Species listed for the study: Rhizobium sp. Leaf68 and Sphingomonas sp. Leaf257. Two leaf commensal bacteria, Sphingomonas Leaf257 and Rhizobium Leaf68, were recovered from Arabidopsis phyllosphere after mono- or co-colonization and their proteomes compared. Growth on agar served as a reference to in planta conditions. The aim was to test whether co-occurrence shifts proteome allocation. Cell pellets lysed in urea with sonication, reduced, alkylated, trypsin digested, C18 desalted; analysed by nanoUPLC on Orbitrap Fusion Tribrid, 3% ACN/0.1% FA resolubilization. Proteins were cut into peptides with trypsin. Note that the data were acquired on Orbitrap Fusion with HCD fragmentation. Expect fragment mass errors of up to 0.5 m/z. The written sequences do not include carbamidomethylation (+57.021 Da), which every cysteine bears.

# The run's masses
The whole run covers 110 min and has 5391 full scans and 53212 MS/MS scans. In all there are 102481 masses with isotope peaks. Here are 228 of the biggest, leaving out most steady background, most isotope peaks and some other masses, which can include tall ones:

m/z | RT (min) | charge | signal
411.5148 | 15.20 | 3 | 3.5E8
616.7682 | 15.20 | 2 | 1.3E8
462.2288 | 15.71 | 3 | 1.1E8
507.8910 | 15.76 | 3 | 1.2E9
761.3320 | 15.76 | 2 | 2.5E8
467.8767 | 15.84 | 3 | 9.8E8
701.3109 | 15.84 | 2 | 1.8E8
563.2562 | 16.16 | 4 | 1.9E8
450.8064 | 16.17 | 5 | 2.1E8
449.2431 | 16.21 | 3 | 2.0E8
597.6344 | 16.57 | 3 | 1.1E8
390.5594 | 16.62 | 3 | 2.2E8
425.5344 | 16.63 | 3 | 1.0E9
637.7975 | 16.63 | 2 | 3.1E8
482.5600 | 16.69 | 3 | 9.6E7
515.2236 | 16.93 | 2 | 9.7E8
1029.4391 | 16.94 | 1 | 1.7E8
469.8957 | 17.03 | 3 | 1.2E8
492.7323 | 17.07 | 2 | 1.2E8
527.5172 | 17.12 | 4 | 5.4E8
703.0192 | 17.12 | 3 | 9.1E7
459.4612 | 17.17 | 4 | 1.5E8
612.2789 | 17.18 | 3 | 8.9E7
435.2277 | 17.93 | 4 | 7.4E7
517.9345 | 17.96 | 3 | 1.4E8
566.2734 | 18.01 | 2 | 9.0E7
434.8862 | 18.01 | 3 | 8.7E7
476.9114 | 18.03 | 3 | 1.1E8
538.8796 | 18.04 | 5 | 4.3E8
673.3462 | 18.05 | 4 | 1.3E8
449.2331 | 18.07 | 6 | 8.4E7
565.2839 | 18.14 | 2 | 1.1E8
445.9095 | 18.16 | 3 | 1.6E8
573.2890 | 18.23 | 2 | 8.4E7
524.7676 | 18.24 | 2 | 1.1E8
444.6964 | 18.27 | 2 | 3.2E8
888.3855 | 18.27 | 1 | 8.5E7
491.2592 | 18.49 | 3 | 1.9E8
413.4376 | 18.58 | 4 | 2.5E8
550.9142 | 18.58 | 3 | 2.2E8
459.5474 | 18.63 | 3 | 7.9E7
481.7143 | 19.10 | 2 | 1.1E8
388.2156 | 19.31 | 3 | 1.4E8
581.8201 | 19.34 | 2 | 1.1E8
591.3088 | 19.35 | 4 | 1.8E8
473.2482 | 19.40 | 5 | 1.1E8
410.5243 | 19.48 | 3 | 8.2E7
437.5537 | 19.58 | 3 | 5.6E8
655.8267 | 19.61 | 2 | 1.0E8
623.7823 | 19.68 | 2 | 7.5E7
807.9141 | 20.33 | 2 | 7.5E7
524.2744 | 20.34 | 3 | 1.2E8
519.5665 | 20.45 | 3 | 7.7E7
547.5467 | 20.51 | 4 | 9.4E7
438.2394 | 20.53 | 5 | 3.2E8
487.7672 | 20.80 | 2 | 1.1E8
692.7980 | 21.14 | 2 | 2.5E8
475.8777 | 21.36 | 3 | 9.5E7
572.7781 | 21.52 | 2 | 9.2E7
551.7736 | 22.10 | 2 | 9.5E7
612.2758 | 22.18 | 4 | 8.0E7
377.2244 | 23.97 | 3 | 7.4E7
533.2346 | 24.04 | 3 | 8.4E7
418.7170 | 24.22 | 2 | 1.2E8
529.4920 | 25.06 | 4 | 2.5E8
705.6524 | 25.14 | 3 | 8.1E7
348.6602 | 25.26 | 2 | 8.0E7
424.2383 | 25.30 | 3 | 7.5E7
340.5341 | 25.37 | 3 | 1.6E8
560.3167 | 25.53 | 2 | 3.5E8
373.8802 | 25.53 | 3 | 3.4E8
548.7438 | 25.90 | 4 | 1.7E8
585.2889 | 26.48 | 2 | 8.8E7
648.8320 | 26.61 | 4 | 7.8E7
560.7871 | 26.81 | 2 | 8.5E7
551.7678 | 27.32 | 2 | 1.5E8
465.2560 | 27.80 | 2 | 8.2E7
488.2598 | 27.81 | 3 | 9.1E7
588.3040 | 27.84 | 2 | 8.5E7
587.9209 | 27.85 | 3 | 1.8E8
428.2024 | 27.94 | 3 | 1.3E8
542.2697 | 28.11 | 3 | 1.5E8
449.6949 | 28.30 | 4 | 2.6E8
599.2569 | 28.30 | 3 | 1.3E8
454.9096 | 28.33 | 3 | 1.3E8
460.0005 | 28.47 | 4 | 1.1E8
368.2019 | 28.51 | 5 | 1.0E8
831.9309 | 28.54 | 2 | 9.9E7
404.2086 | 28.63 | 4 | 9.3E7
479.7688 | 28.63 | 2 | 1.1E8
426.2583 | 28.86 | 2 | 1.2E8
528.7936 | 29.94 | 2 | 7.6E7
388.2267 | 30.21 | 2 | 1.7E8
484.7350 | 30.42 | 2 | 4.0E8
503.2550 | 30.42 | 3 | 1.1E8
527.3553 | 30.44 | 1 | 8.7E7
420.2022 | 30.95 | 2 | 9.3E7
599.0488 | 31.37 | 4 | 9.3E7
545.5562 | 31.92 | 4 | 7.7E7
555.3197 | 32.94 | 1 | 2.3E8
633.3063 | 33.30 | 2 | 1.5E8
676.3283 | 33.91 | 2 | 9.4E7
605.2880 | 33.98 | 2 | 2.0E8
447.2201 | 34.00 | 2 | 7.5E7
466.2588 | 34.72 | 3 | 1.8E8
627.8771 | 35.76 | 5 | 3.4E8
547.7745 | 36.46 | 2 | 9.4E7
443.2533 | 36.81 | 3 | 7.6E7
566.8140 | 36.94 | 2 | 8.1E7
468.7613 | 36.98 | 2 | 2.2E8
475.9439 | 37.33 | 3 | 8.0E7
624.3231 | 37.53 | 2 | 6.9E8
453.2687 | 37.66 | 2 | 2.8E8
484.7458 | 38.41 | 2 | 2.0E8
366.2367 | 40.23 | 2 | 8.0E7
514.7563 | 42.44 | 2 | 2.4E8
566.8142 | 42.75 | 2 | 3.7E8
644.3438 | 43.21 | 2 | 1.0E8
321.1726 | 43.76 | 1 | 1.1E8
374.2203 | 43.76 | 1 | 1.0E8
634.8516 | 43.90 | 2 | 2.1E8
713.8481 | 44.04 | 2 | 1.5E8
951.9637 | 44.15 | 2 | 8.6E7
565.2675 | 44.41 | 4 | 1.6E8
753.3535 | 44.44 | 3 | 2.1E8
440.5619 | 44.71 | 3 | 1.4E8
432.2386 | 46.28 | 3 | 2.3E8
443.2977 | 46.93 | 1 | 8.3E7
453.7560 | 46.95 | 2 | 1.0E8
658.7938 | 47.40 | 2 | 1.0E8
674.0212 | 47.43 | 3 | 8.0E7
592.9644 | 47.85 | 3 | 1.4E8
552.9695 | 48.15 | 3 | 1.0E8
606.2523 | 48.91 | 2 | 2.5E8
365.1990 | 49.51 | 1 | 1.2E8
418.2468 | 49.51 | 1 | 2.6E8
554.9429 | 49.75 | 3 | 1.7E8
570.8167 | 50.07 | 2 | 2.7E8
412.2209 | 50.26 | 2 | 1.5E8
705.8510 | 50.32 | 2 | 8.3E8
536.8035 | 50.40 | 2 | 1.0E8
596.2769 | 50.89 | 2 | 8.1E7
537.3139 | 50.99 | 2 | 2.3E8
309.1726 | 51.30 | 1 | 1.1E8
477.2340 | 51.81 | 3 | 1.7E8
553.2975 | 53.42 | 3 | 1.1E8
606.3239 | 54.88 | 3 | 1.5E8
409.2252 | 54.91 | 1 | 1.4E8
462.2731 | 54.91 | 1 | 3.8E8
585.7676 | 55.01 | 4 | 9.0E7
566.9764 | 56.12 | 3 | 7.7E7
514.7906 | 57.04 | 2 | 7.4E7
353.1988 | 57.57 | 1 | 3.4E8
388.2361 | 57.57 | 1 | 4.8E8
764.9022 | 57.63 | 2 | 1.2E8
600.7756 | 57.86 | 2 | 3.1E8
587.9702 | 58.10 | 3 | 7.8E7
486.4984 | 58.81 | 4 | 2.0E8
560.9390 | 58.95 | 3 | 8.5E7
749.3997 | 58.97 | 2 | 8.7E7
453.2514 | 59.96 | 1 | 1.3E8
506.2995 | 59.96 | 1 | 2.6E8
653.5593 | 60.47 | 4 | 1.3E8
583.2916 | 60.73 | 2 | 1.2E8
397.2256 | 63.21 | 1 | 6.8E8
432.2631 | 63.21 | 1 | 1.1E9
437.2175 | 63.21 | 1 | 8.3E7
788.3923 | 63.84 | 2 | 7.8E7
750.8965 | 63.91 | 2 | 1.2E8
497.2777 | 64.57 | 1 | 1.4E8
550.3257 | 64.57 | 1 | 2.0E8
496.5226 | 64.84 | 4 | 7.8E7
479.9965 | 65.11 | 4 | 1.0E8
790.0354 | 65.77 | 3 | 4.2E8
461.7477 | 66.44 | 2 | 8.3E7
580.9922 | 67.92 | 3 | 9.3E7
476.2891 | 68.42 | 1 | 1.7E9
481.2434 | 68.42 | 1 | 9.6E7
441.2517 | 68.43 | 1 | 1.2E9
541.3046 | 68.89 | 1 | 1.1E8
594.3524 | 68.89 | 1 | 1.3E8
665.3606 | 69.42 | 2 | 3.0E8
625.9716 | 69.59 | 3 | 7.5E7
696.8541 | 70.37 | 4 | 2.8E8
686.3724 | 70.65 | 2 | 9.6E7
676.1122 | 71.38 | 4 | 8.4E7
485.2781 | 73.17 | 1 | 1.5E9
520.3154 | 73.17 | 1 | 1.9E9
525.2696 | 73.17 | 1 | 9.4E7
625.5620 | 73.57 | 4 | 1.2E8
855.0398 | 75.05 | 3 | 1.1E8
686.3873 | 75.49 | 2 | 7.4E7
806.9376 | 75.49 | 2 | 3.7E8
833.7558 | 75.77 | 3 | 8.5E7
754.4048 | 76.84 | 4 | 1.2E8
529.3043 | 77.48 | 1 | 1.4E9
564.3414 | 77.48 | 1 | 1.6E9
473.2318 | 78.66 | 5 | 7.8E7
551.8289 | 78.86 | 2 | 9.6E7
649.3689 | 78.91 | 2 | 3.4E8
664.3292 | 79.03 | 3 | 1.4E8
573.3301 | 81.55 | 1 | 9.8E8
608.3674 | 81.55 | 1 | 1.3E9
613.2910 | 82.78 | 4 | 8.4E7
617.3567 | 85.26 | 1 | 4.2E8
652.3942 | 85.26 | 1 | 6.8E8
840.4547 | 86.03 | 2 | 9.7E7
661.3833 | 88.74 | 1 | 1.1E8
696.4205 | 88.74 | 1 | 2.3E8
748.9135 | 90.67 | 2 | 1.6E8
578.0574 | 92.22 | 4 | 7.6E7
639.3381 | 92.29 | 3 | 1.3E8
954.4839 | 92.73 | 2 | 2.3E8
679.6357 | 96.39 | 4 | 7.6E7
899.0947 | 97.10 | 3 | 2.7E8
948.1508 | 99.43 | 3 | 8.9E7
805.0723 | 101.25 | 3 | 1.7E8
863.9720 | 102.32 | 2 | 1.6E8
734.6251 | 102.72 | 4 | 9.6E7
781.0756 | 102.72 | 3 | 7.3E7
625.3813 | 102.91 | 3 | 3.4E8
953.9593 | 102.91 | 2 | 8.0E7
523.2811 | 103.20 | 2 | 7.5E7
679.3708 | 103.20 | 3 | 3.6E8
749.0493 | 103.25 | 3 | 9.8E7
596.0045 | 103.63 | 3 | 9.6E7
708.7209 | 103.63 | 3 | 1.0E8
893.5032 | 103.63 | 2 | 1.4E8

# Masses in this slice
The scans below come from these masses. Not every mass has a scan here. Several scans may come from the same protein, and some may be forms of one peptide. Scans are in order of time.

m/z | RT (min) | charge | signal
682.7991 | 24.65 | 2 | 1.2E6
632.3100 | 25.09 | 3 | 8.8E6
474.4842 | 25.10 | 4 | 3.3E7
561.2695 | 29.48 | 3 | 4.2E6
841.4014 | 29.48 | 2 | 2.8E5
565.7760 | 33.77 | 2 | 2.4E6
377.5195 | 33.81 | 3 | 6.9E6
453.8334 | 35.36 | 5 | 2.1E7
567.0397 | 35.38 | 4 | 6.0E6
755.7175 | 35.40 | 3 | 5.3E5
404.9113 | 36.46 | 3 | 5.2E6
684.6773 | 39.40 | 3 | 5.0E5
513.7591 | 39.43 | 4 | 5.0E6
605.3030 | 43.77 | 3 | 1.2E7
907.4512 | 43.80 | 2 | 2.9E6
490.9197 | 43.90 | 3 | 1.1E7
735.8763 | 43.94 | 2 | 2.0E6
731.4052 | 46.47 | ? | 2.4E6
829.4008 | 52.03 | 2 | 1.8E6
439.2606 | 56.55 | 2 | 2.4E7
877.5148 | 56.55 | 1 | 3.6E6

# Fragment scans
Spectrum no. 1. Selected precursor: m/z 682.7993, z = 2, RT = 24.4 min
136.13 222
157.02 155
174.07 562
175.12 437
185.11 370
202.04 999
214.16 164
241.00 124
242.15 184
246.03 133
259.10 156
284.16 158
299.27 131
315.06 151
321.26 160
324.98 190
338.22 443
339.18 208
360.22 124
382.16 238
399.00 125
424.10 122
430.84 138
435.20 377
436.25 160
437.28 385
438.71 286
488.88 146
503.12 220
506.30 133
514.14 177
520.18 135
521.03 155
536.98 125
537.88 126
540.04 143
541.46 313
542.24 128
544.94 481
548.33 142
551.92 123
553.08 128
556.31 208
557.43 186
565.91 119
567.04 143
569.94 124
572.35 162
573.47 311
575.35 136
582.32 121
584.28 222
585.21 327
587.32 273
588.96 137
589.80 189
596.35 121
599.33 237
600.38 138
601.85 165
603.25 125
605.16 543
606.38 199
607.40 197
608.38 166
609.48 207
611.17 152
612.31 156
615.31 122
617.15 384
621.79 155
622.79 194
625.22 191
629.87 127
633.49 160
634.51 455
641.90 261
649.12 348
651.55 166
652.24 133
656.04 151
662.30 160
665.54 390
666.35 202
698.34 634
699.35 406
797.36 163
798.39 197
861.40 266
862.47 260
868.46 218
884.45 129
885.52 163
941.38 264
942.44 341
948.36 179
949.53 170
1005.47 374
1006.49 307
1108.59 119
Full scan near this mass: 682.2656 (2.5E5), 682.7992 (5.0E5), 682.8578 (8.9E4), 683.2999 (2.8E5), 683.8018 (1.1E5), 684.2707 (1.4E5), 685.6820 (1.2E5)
Best hit: NSGTGSYNM[Oxidation]VYR
How sure: 0.99
Other possibilities: n/a
Protein: Ribosome hibernation promoting factor (raiA, A0A7Y7UQ84, Sphingomonas sanguinis)
Annotation: 136.13 imm. Y | 174.07 a2 | 185.11 b2-NH3 | 202.04 b2 | 242.15 b3-NH3 | 259.10 b3 | 338.22 y2 | 360.22 b4 | 437.28 y3 | 582.32 y10^2+ | 584.28 y4 | 698.34 y5 | 861.40 y6 | 948.36 y7 | 1005.47 y8

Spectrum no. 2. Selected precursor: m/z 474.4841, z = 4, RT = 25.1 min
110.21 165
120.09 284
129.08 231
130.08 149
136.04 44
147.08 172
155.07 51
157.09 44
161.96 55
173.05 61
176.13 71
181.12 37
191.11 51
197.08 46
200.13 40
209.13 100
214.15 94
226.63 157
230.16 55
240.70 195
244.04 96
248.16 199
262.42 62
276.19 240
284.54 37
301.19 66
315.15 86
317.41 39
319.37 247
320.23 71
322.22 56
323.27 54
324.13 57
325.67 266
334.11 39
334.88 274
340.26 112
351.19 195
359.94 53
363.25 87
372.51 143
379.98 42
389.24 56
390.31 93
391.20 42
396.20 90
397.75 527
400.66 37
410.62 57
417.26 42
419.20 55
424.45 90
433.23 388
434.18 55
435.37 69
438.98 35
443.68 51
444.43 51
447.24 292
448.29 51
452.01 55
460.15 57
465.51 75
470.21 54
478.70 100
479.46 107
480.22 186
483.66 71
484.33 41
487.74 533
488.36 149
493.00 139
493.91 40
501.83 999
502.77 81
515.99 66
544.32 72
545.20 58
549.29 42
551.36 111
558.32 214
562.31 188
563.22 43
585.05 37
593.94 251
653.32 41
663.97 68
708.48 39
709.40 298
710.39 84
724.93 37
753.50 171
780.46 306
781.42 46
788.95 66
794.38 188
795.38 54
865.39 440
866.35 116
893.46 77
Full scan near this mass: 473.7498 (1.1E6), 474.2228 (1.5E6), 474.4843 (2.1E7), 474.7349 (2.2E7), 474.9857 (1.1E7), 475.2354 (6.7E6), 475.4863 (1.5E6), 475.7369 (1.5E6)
Best hit: no confident match

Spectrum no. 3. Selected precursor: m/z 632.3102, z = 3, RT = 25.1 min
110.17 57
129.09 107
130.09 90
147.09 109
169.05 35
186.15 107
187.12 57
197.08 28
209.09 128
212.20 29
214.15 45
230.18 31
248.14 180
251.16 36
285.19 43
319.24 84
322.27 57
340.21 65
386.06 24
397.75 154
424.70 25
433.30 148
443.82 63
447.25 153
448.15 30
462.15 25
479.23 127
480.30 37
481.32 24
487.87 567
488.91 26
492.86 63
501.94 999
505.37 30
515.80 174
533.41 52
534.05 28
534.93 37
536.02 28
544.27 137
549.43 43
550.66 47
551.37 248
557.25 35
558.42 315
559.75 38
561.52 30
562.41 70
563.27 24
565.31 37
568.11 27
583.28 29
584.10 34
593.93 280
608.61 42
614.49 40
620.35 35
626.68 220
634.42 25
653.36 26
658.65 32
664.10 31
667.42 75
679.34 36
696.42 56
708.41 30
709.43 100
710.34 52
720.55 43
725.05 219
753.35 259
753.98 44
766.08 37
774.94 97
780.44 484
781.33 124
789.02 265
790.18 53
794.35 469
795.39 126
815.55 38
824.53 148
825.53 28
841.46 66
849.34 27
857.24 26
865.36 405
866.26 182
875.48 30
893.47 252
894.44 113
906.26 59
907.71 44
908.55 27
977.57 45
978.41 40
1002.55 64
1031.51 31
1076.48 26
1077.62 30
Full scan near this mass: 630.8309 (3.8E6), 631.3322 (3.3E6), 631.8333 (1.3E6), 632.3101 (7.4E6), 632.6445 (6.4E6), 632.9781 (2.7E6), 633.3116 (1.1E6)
Best hit: no confident match

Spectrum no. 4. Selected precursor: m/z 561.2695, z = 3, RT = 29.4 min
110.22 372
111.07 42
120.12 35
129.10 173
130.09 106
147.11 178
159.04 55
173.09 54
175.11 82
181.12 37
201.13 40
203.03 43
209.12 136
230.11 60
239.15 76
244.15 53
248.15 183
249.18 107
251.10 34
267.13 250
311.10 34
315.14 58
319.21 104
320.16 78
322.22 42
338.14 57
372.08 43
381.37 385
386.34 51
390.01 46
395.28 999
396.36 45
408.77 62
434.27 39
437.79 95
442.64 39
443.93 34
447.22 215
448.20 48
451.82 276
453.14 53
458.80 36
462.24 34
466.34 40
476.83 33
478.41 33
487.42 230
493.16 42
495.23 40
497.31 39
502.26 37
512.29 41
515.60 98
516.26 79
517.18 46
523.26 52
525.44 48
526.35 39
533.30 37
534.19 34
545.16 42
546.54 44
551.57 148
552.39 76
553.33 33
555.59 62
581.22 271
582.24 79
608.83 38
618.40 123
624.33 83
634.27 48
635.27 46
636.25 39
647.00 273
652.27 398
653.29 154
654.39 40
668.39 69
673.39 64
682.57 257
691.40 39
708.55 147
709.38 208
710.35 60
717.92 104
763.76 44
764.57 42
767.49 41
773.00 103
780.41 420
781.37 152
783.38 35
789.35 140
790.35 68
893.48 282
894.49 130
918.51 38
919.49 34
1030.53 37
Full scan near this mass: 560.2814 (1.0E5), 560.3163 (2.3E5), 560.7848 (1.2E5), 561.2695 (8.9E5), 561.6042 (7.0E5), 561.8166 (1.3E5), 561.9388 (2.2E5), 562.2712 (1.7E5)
Best hit: not identified

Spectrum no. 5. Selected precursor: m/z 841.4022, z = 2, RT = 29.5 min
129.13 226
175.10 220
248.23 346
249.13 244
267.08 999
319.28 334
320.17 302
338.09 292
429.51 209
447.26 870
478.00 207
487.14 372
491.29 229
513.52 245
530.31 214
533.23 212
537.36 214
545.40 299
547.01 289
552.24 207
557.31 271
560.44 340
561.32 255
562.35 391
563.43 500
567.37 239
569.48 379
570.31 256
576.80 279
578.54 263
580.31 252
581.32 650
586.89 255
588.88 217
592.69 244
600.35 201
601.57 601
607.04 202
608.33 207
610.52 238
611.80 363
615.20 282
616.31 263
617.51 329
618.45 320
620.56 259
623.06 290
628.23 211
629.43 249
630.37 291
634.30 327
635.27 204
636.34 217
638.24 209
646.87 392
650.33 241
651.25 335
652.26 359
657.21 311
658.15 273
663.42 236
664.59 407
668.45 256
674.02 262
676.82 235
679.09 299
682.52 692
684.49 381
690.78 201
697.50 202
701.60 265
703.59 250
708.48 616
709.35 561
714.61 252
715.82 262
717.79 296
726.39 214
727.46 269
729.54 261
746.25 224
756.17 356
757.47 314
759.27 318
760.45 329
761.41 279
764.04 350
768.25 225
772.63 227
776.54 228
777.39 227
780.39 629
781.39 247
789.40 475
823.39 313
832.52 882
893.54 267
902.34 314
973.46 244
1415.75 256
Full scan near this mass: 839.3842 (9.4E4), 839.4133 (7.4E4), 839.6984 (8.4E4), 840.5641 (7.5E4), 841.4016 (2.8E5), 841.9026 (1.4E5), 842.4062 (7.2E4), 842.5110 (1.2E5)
Best hit: no peptide assigned

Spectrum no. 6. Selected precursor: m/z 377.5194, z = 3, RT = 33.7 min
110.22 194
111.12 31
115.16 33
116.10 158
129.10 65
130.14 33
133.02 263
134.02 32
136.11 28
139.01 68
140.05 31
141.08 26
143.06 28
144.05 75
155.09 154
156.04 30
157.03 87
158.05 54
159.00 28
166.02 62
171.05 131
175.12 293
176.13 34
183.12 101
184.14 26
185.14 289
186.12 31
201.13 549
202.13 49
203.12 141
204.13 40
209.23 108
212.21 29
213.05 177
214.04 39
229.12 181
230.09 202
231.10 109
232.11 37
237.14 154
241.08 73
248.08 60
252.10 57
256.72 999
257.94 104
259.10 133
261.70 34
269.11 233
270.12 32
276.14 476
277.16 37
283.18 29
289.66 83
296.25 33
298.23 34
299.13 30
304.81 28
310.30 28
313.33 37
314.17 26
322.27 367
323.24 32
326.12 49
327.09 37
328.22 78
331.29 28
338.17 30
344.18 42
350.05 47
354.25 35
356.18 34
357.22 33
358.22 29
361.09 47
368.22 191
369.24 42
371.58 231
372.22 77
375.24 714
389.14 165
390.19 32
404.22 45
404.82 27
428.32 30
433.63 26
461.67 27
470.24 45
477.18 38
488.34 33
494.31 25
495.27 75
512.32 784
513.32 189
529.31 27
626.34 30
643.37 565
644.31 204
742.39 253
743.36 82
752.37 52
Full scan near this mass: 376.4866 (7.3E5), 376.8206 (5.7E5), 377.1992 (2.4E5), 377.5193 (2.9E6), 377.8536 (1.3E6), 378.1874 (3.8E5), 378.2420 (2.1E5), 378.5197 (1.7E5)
Best hit: CDIVMHVTR
How sure: 0.99
Other possibilities: n/a
Protein: Ribosome hibernation promoting factor (raiA, A0A7Y7UQ84, Sphingomonas sanguinis)
Annotation: 110.22 imm. H | 133.02 a1 | 175.12 y1 | 256.72 y4^2+ | 259.10 y2-NH3 | 276.14 y2 | 322.27 y5^2+ | 375.24 y3 | 389.14 b3 | 390.19 b3 isotope | 512.32 y4 | 513.32 y4 isotope | 643.37 y5 | 644.31 y5 isotope | 742.39 y6 | 743.36 y6 isotope

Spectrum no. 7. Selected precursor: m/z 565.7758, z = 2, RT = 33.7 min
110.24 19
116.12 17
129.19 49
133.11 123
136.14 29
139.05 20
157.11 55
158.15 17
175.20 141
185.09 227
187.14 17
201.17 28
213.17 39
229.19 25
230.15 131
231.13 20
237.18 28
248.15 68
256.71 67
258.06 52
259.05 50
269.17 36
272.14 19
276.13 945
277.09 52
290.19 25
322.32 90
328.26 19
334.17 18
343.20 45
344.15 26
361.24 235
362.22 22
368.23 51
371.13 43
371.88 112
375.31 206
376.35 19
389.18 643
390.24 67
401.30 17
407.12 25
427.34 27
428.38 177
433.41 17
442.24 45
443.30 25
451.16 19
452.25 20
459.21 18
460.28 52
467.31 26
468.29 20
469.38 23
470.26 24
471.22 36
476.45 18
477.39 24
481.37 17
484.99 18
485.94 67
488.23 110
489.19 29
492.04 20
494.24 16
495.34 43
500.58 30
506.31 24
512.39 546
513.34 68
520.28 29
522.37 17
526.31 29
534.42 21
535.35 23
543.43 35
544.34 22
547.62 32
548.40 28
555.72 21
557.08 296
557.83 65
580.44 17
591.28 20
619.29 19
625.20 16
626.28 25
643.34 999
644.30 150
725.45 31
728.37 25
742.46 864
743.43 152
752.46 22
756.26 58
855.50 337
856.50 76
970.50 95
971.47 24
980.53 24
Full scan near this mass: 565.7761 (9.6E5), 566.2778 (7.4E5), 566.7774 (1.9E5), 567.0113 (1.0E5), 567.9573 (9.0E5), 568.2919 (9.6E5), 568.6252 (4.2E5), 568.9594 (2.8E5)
Same neutral mass as scan 6, at another charge and at about the same time. Shared peaks include scan 6's b3, y1, y3, y4, y5, y5^2+ and y6.
Best hit: CDIVMHVTR
How sure: 0.99
Other possibilities: n/a
Protein: Ribosome hibernation promoting factor (raiA, A0A7Y7UQ84, Sphingomonas sanguinis)
Annotation: 133.11 a1 | 157.11 y1-H2O | 175.20 y1 | 248.15 a2 | 258.06 b2-H2O | 276.13 b2 or y2 | 322.32 y5^2+ | 361.24 a3 | 371.13 b3-H2O | 371.88 y6^2+ | 375.31 y3 | 376.35 y3 isotope | 389.18 b3 | 390.24 b3 isotope | 428.38 y7^2+ or b7^2+ | 460.28 a4 | 470.26 b4-H2O | 488.23 b4 | 489.19 b4 isotope | 495.34 y4-NH3 | 512.39 y4 | 513.34 y4 isotope | 557.08 precursor-H2O^2+ | 591.28 a5 | 619.29 b5 | 643.34 y5 | 644.30 y5 isotope | 725.45 y6-NH3 | 728.37 a6 | 742.46 y6 | 743.43 y6 isotope | 756.26 b6 | 855.50 y7 | 856.50 y7 isotope | 970.50 y8 | 971.47 y8 isotope

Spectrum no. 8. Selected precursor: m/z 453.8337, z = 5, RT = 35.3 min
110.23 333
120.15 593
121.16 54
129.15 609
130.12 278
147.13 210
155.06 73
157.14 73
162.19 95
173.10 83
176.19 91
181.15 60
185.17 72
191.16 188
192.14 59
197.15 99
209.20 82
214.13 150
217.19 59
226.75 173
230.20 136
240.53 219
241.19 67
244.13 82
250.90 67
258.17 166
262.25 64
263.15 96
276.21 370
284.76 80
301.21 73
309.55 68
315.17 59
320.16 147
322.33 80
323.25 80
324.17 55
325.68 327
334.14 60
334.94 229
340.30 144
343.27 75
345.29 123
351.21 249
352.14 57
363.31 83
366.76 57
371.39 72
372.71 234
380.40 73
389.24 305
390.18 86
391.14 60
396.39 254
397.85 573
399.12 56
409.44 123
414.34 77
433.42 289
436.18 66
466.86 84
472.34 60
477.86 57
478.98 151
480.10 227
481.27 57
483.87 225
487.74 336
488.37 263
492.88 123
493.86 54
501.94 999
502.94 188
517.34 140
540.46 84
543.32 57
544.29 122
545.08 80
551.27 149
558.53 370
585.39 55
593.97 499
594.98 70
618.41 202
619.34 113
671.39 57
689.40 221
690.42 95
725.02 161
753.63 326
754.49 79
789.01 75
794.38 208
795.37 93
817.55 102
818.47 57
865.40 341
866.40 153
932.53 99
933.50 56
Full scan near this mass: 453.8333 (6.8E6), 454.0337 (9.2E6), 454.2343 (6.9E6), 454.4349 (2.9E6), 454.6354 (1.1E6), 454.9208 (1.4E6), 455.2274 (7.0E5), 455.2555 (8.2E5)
Best hit: none found

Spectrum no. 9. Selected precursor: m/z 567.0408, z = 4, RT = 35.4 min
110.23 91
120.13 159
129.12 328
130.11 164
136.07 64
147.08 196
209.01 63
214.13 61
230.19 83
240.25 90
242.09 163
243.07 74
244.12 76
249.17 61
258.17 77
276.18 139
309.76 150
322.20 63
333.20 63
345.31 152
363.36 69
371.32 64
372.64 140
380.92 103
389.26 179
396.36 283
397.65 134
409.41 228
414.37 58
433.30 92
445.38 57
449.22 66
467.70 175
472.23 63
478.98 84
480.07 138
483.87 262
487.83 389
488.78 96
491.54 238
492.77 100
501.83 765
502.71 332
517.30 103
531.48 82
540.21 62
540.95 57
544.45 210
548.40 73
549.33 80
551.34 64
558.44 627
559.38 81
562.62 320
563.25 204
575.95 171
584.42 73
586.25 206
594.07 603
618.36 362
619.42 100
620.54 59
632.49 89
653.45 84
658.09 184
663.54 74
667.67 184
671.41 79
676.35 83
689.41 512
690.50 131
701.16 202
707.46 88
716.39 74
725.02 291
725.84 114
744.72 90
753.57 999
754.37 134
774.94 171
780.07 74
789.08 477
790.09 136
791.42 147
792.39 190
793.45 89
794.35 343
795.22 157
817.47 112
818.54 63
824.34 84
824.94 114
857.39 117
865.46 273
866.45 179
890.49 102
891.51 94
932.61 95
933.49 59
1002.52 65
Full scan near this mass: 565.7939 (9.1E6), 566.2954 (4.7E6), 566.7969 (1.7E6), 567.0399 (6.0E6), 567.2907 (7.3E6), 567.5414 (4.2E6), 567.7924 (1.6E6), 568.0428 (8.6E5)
Best hit: not identified

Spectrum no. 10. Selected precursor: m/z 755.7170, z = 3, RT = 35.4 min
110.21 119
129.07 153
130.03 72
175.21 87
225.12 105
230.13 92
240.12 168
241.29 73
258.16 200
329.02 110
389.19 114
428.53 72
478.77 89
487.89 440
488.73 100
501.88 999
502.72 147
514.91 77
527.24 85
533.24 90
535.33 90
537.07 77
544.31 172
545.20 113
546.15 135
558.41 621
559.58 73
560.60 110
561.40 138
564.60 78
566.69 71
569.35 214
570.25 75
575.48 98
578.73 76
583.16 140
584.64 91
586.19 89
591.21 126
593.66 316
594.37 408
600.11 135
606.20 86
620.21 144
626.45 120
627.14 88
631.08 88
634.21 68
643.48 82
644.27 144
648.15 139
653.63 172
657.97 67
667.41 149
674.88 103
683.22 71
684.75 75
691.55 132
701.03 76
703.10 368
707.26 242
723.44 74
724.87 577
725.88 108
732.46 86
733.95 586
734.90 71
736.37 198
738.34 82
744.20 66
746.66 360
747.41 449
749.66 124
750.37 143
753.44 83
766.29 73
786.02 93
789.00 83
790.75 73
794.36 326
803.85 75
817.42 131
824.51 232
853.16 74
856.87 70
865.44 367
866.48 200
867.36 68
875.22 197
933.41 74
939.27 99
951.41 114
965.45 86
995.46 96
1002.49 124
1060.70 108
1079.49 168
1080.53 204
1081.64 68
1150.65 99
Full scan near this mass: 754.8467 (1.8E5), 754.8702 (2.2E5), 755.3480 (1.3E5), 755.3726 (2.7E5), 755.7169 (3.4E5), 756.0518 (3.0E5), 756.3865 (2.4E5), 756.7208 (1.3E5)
Best hit: GRHD[Methyl]AQDAHLAFDGAATKIEK
How sure: 0.30
Other possibilities: GRHDAQD[Methyl]AHLAFDGAATKIEK - 0.30; GR[Methyl]HDAQDAHLAFDGAATKIEK - 0.25
Protein: Ribosome hibernation promoting factor (raiA, A0A7Y7UQ84, Sphingomonas sanguinis)
Annotation (best match): 110.21 imm. H | 129.07 y1-H2O | 258.16 y2-H2O | 389.19 y3 | 501.88 b9^2+ | 533.24 b5-H2O | 558.41 b10^2+ | 593.66 b11^2+ | 667.41 b12^2+ | 684.75 y19^3+ | 701.03 y13^2+ | 724.87 b13^2+ | 736.37 y14^2+ | 753.44 b14^2+ | 789.00 b15^2+ | 794.36 b7 | 817.42 y8 | 824.51 b16^2+ | 865.44 b8 | 866.48 b8 isotope | 875.22 b17^2+ | 939.27 b18^2+ | 995.46 b19^2+ | 1002.49 b9 | 1079.49 y10 | 1150.65 y11

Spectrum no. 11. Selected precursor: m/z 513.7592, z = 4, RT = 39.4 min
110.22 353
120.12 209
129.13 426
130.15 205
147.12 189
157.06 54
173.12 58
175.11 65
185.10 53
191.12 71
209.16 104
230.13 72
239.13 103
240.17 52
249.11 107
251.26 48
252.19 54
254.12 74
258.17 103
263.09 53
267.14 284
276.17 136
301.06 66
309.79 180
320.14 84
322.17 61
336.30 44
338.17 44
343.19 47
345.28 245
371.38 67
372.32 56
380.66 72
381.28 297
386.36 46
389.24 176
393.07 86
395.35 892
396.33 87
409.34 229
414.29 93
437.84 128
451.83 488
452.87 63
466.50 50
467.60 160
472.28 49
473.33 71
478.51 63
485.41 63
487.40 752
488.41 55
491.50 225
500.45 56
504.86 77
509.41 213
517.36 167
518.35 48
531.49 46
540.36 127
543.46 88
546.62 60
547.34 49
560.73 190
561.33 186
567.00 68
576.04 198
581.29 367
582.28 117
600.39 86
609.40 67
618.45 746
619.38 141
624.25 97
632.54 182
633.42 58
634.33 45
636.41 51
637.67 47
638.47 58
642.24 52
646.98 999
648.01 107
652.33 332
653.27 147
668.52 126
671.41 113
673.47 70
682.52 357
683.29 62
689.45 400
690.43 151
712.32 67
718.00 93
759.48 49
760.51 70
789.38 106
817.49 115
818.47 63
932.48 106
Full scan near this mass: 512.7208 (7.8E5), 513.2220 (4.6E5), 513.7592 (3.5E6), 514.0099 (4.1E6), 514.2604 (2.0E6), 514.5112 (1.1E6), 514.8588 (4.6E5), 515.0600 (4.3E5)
Best hit: unidentified

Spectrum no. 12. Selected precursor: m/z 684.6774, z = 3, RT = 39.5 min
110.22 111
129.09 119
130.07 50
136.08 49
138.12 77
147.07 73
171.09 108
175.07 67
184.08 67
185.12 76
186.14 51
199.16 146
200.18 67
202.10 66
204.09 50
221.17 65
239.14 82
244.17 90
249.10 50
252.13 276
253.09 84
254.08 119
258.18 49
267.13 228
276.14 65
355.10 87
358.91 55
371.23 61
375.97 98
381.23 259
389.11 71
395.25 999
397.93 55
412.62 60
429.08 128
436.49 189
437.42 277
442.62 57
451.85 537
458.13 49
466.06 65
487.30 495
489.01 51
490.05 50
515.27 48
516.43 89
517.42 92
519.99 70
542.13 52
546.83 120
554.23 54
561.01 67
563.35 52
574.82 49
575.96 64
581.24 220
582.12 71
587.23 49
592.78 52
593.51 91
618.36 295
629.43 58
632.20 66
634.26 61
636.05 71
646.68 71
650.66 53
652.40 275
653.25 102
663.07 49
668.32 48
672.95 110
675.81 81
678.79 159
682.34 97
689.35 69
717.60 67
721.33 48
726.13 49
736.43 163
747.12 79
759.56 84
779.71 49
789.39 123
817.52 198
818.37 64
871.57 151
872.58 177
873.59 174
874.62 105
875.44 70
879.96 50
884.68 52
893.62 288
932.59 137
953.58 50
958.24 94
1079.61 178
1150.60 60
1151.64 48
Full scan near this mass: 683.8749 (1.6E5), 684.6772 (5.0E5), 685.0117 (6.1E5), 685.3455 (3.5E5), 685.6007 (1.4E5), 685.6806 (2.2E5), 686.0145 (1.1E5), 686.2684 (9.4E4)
Best hit: unidentified

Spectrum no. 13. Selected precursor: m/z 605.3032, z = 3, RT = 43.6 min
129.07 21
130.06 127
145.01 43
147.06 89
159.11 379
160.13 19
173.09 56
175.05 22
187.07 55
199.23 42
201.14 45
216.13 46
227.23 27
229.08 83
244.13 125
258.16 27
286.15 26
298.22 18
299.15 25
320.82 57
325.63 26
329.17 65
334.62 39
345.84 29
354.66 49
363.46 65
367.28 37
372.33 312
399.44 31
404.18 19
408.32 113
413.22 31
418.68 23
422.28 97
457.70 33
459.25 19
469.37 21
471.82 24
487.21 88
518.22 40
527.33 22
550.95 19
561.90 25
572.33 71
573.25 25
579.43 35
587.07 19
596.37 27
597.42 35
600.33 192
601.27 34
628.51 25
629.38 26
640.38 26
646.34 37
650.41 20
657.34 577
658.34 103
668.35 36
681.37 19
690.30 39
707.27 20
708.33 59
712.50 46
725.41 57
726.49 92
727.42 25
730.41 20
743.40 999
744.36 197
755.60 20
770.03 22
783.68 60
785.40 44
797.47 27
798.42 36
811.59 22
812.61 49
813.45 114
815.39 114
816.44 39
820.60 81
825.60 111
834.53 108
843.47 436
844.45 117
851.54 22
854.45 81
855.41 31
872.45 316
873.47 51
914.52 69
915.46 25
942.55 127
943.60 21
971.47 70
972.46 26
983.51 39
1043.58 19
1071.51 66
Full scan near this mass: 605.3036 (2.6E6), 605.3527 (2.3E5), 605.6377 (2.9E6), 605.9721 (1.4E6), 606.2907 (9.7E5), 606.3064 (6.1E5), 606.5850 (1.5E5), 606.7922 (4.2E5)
Best hit: RGDGTIGWVEPQRGGTAG
How sure: 0.99
Other possibilities: n/a
Protein: Ribosome hibernation promoting factor (raiA, A0A7Y7UQ84, Sphingomonas sanguinis)
Annotation: 130.06 y2-NH3 | 147.06 y2 | 159.11 imm. W | 244.13 b5^2+ | 329.17 b3 | 372.33 y8^2+ | 422.28 b8^2+ | 471.82 b9^2+ | 487.21 b5 | 518.22 y6 | 579.43 y11^2+ | 600.33 b6 | 601.27 b6 isotope | 646.34 y7 | 657.34 b7 | 658.34 b7 isotope | 725.41 y8-H2O | 743.40 y8 | 744.36 y8 isotope | 815.39 a8 | 820.60 y17-H2O^2+ | 825.60 b16-H2O^2+ | 834.53 b16^2+ | 843.47 b8 | 844.45 b8 isotope | 854.45 y9-H2O | 872.45 y9 | 873.47 y9 isotope | 942.55 b9 | 943.60 b9 isotope | 971.47 y10 | 972.46 y10 isotope | 1071.51 b10

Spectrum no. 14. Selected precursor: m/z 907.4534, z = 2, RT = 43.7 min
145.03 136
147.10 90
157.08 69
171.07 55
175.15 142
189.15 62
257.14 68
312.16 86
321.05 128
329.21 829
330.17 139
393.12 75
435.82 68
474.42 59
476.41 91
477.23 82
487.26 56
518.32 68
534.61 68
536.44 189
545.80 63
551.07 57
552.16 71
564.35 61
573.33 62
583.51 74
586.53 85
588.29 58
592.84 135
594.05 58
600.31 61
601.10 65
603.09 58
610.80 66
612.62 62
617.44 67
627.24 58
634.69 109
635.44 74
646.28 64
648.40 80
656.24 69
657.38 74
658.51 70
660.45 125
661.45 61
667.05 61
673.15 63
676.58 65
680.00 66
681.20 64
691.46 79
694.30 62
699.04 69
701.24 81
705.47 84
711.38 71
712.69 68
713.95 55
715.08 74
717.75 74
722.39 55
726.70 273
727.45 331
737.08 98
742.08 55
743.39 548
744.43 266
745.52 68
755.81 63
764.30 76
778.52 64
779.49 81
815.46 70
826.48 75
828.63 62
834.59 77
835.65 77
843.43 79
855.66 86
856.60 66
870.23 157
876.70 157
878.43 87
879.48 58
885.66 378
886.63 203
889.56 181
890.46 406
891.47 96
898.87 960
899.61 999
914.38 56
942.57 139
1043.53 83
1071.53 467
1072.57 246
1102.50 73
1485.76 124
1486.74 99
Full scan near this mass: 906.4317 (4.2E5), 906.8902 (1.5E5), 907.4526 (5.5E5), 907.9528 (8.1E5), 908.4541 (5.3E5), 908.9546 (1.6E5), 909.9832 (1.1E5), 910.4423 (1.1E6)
The same neutral mass as scan 13, in a different charge state and at about the same time. Recurring here: scan 13's b7, b8, b9, b10, y2, y6, y7 and y8.
Best hit: RGDGTIGWVEPQRGGTAG
How sure: 0.99
Other possibilities: n/a
Protein: Ribosome hibernation promoting factor (raiA, A0A7Y7UQ84, Sphingomonas sanguinis)
Annotation: 147.10 y2 | 312.16 b3-NH3 | 329.21 b3 | 487.26 b5 | 518.32 y6 | 536.44 b10^2+ | 600.31 b6 | 646.28 y7 | 657.38 b7 | 743.39 y8 | 744.43 y8 isotope | 815.46 a8 | 826.48 b8-NH3 | 843.43 b8 | 870.23 b17^2+ | 898.87 precursor-H2O^2+ | 942.57 b9 | 1043.53 a10 | 1071.53 b10 | 1072.57 b10 isotope | 1485.76 y15 | 1486.74 y15 isotope

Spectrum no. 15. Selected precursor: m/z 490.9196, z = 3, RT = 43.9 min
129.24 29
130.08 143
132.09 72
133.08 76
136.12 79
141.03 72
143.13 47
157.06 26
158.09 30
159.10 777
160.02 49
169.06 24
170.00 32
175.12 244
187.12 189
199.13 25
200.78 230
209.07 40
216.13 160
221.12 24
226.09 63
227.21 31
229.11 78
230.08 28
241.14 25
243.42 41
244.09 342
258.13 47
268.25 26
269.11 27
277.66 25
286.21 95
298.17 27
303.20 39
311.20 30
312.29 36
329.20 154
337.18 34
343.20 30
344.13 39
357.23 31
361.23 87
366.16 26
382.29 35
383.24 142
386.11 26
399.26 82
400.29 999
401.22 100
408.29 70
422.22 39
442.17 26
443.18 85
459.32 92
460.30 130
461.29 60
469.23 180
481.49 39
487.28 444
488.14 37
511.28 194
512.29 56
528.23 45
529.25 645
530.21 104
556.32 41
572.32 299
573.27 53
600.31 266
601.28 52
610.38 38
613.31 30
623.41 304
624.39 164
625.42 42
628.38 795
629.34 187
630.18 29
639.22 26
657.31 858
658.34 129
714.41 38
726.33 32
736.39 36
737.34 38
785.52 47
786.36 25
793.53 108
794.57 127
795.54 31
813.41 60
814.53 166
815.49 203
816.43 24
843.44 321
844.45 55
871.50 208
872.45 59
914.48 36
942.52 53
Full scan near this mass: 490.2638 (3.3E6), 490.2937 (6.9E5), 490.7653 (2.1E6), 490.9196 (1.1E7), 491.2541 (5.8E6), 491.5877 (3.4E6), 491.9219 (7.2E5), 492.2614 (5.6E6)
Compared with scan 13, this peptide measures about 343.15 Da lighter. Recurring here: scan 13's b3, b5, b5^2+, b6, b7, b8, b8^2+ and b9. Moved by the same mass, divided by the ion's charge: scan 13's y6 to 175.12 (y1 here), y7 to 303.20 (y2 here), y8 to 400.29 (y3 here), y8^2+ to 200.78 (y3^2+ here), y9 to 529.25 (y4 here).
Best hit: RGDGTIGWVEPQR
How sure: 0.99
Other possibilities: n/a
Protein: Ribosome hibernation promoting factor (raiA, A0A7Y7UQ84, Sphingomonas sanguinis)
Annotation: 158.09 y1-NH3 | 159.10 imm. W | 175.12 y1 | 200.78 y3^2+ | 244.09 b5^2+ | 286.21 y2-NH3 | 303.20 y2 | 311.20 b3-H2O | 329.20 b3 | 382.29 y3-H2O | 383.24 y3-NH3 | 400.29 y3 | 401.22 y3 isotope | 422.22 b8^2+ | 469.23 b5-H2O | 487.28 b5 | 488.14 b5 isotope | 511.28 y4-H2O | 529.25 y4 | 530.21 y4 isotope | 600.31 b6 | 601.28 b6 isotope | 610.38 y5-H2O | 628.38 y5 | 657.31 b7 | 658.34 b7 isotope | 814.53 y6 | 843.44 b8 | 844.45 b8 isotope | 871.50 y7 | 872.45 y7 isotope | 942.52 b9

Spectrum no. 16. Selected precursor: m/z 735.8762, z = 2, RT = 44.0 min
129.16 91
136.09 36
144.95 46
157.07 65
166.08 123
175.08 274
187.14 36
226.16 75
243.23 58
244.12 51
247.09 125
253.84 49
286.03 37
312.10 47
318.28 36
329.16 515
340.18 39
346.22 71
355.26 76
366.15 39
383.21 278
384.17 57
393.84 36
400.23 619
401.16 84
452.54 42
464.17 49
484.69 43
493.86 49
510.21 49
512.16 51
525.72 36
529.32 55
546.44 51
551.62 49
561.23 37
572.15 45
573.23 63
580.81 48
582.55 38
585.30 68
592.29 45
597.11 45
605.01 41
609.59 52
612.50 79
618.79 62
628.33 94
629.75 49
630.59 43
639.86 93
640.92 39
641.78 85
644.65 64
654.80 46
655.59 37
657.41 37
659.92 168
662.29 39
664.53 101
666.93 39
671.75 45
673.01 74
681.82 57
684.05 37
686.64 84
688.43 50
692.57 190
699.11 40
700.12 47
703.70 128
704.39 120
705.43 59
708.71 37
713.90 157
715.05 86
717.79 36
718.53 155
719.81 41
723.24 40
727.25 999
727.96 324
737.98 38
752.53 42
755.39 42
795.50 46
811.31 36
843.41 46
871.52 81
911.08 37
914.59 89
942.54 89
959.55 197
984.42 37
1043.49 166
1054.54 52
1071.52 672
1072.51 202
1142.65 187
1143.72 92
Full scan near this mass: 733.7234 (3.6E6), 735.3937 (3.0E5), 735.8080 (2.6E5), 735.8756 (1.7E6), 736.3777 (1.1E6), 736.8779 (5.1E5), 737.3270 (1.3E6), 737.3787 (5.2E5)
Same neutral mass as scan 15, at another charge and at about the same time. The peaks in common include that scan's b7, b8, b9, y1, y3, y4, y5 and y7.
Best hit: RGDGTIGWVEPQR
How sure: 0.99
Other possibilities: n/a
Protein: Ribosome hibernation promoting factor (raiA, A0A7Y7UQ84, Sphingomonas sanguinis)
Annotation: 129.16 a1 | 157.07 y1-H2O | 175.08 y1 | 312.10 b3-NH3 | 329.16 b3 | 383.21 y3-NH3 | 384.17 y3-NH3 isotope | 400.23 y3 | 401.16 y3 isotope | 529.32 y4 | 628.33 y5 | 657.41 b7 | 727.25 precursor-H2O^2+ | 843.41 b8 | 871.52 y7 | 942.54 b9 | 1043.49 a10 | 1054.54 b10-NH3 | 1071.52 b10 | 1072.51 b10 isotope | 1142.65 y10 | 1143.72 y10 isotope

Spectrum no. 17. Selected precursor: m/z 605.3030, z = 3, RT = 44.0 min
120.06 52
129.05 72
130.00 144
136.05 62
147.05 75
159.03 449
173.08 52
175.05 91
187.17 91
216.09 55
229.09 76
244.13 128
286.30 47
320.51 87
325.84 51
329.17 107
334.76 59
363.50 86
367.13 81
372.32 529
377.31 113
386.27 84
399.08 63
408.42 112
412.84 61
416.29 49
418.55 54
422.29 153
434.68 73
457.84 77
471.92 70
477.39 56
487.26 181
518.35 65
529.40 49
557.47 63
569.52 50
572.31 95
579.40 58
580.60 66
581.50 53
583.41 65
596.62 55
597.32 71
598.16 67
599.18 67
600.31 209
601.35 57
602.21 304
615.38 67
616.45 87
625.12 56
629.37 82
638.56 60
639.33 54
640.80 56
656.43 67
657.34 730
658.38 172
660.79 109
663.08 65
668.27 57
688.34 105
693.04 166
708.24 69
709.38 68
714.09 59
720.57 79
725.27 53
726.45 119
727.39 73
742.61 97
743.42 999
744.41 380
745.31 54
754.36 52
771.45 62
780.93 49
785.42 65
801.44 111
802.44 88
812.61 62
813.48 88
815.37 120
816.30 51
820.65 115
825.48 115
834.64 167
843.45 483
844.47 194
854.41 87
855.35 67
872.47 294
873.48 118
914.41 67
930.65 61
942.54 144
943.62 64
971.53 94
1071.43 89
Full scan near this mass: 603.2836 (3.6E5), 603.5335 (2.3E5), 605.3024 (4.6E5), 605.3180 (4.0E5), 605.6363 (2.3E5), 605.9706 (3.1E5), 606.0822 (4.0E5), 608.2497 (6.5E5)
The same precursor as scan 13 and at about the same time. The peaks in common include that scan's b16^2+, y2, y6, y8, y8^2+, y9, y10 and y11^2+.
Best hit: RGDGTIGWVEPQRGGTAG
How sure: 0.99
Other possibilities: n/a
Protein: Ribosome hibernation promoting factor (raiA, A0A7Y7UQ84, Sphingomonas sanguinis)
Annotation: 147.05 y2 | 159.03 imm. W | 244.13 b5^2+ | 329.17 b3 | 372.32 y8^2+ | 386.27 b4 | 422.29 b8^2+ | 471.92 b9^2+ | 487.26 b5 | 518.35 y6 | 572.31 a6 | 579.40 y11^2+ | 600.31 b6 | 601.35 b6 isotope | 629.37 y7-NH3 or a7 | 657.34 b7 | 658.38 b7 isotope | 743.42 y8 | 744.41 y8 isotope | 825.48 b8-H2O or b16-H2O^2+ | 834.64 b16^2+ | 843.45 b8 | 844.47 b8 isotope | 854.41 y9-H2O | 872.47 y9 | 873.48 y9 isotope | 942.54 b9 | 943.62 b9 isotope | 971.53 y10 | 1071.43 b10

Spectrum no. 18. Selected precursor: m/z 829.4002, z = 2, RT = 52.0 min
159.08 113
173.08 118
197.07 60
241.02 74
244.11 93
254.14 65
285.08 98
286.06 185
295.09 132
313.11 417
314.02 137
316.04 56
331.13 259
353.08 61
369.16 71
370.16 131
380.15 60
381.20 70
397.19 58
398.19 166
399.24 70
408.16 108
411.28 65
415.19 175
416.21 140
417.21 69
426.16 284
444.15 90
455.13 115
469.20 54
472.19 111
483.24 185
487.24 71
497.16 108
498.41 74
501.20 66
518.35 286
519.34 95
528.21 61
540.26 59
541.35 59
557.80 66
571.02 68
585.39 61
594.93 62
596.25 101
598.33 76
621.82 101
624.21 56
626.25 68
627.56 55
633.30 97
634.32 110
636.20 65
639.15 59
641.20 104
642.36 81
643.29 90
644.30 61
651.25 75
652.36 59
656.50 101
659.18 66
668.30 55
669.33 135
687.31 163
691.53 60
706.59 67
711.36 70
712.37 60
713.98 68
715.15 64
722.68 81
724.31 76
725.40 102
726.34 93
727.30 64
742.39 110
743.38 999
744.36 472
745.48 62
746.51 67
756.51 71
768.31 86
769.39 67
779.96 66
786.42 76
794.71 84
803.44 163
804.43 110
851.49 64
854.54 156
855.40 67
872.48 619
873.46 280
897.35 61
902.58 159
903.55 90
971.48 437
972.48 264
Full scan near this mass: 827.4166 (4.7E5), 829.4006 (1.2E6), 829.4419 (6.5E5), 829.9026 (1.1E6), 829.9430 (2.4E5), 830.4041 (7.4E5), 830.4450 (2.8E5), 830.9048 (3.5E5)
Relative to scan 17, this peptide measures about 156.10 Da lighter. The peaks in common include that scan's y6, y8, y9 and y10. Moved by the same mass: scan 17's b3 to 173.08 (b2 here), b5 to 331.13 (b4 here), b6 to 444.15 (b5 here), b7 to 501.20 (b6 here), b8 to 687.31 (b7 here).
Best hit: GDGTIGWVEPQRGGTAG
How sure: 0.99
Other possibilities: n/a
Protein: Ribosome hibernation promoting factor (raiA, A0A7Y7UQ84, Sphingomonas sanguinis)
Annotation: 159.08 imm. W | 173.08 b2 | 313.11 b4-H2O | 331.13 b4 | 426.16 b5-H2O | 444.15 b5 | 483.24 b6-H2O | 501.20 b6 | 518.35 y6 | 519.34 y6 isotope | 669.33 b7-H2O | 687.31 b7 | 725.40 y8-H2O | 743.38 y8 | 744.36 y8 isotope | 768.31 b8-H2O | 786.42 b8 | 872.48 y9 | 873.46 y9 isotope | 897.35 b9-H2O | 971.48 y10 | 972.48 y10 isotope

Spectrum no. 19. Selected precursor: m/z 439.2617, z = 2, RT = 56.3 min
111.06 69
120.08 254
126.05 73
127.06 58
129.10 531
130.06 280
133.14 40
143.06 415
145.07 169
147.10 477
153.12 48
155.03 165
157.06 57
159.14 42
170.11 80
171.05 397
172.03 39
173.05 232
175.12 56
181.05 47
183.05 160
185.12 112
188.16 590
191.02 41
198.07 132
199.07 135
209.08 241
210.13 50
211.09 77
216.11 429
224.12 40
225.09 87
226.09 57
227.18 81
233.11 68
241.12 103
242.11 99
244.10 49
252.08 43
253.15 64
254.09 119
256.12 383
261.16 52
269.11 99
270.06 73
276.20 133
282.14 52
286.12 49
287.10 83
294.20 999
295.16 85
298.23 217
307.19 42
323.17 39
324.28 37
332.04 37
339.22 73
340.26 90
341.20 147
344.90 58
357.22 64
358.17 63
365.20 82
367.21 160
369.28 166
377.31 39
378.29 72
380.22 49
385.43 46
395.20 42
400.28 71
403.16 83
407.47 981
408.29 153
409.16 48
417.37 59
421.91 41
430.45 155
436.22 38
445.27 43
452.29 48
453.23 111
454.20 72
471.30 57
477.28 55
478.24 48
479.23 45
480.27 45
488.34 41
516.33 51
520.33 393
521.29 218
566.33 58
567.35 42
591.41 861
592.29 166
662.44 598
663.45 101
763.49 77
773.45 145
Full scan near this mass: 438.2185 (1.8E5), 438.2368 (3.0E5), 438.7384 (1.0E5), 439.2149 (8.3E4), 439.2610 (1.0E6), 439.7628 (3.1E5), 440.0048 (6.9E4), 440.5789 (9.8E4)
Best hit: NTAALLFK
How sure: 0.99
Other possibilities: n/a
Protein: Ribosome hibernation promoting factor (raiA, A0A7Y7UQ84, Sphingomonas sanguinis)
Annotation: 120.08 imm. F | 129.10 y1-H2O | 147.10 y1 | 188.16 a2 | 198.07 b2-H2O | 199.07 b2-NH3 | 216.11 b2 | 269.11 b3-H2O | 276.20 y2-H2O | 287.10 b3 | 294.20 y2 | 340.26 b4-H2O | 341.20 b4-NH3 | 407.47 y3 | 408.29 y3 isotope | 430.45 precursor-H2O^2+ | 453.23 b5-H2O | 471.30 b5 | 520.33 y4 | 566.33 b6-H2O | 591.41 y5 | 592.29 y5 isotope | 662.44 y6 | 663.45 y6 isotope | 763.49 y7

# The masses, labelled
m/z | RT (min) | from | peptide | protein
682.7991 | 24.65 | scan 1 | NSGTGSYNM[Oxidation]VYR | raiA
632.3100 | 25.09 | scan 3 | no label | -
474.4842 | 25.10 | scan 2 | no label | -
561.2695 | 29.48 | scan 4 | no label | -
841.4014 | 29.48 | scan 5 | no label | -
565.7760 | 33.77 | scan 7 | CDIVMHVTR | raiA
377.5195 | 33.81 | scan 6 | CDIVMHVTR | raiA
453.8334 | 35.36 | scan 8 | no label | -
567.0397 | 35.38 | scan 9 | no label | -
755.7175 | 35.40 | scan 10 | GRHD[Methyl]AQDAHLAFDGAATKIEK (site uncertain) | raiA
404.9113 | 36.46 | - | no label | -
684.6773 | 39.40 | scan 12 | no label | -
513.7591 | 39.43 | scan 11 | no label | -
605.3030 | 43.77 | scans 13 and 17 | RGDGTIGWVEPQRGGTAG | raiA
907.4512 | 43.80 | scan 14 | RGDGTIGWVEPQRGGTAG | raiA
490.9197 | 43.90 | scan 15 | RGDGTIGWVEPQR | raiA
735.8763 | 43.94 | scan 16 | RGDGTIGWVEPQR | raiA
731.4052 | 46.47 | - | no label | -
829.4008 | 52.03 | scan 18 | GDGTIGWVEPQRGGTAG | raiA
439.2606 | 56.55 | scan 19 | NTAALLFK | raiA
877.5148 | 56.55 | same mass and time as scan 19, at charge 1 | NTAALLFK | raiA

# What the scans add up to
- Scans 1, 6, 7, 10, 13, 14, 15, 16, 17, 18 and 19: 7 peptides of Ribosome hibernation promoting factor (raiA, A0A7Y7UQ84, Sphingomonas sanguinis). These scans cover residues 53-61, 67-87 and 159-196 of its 196 residues.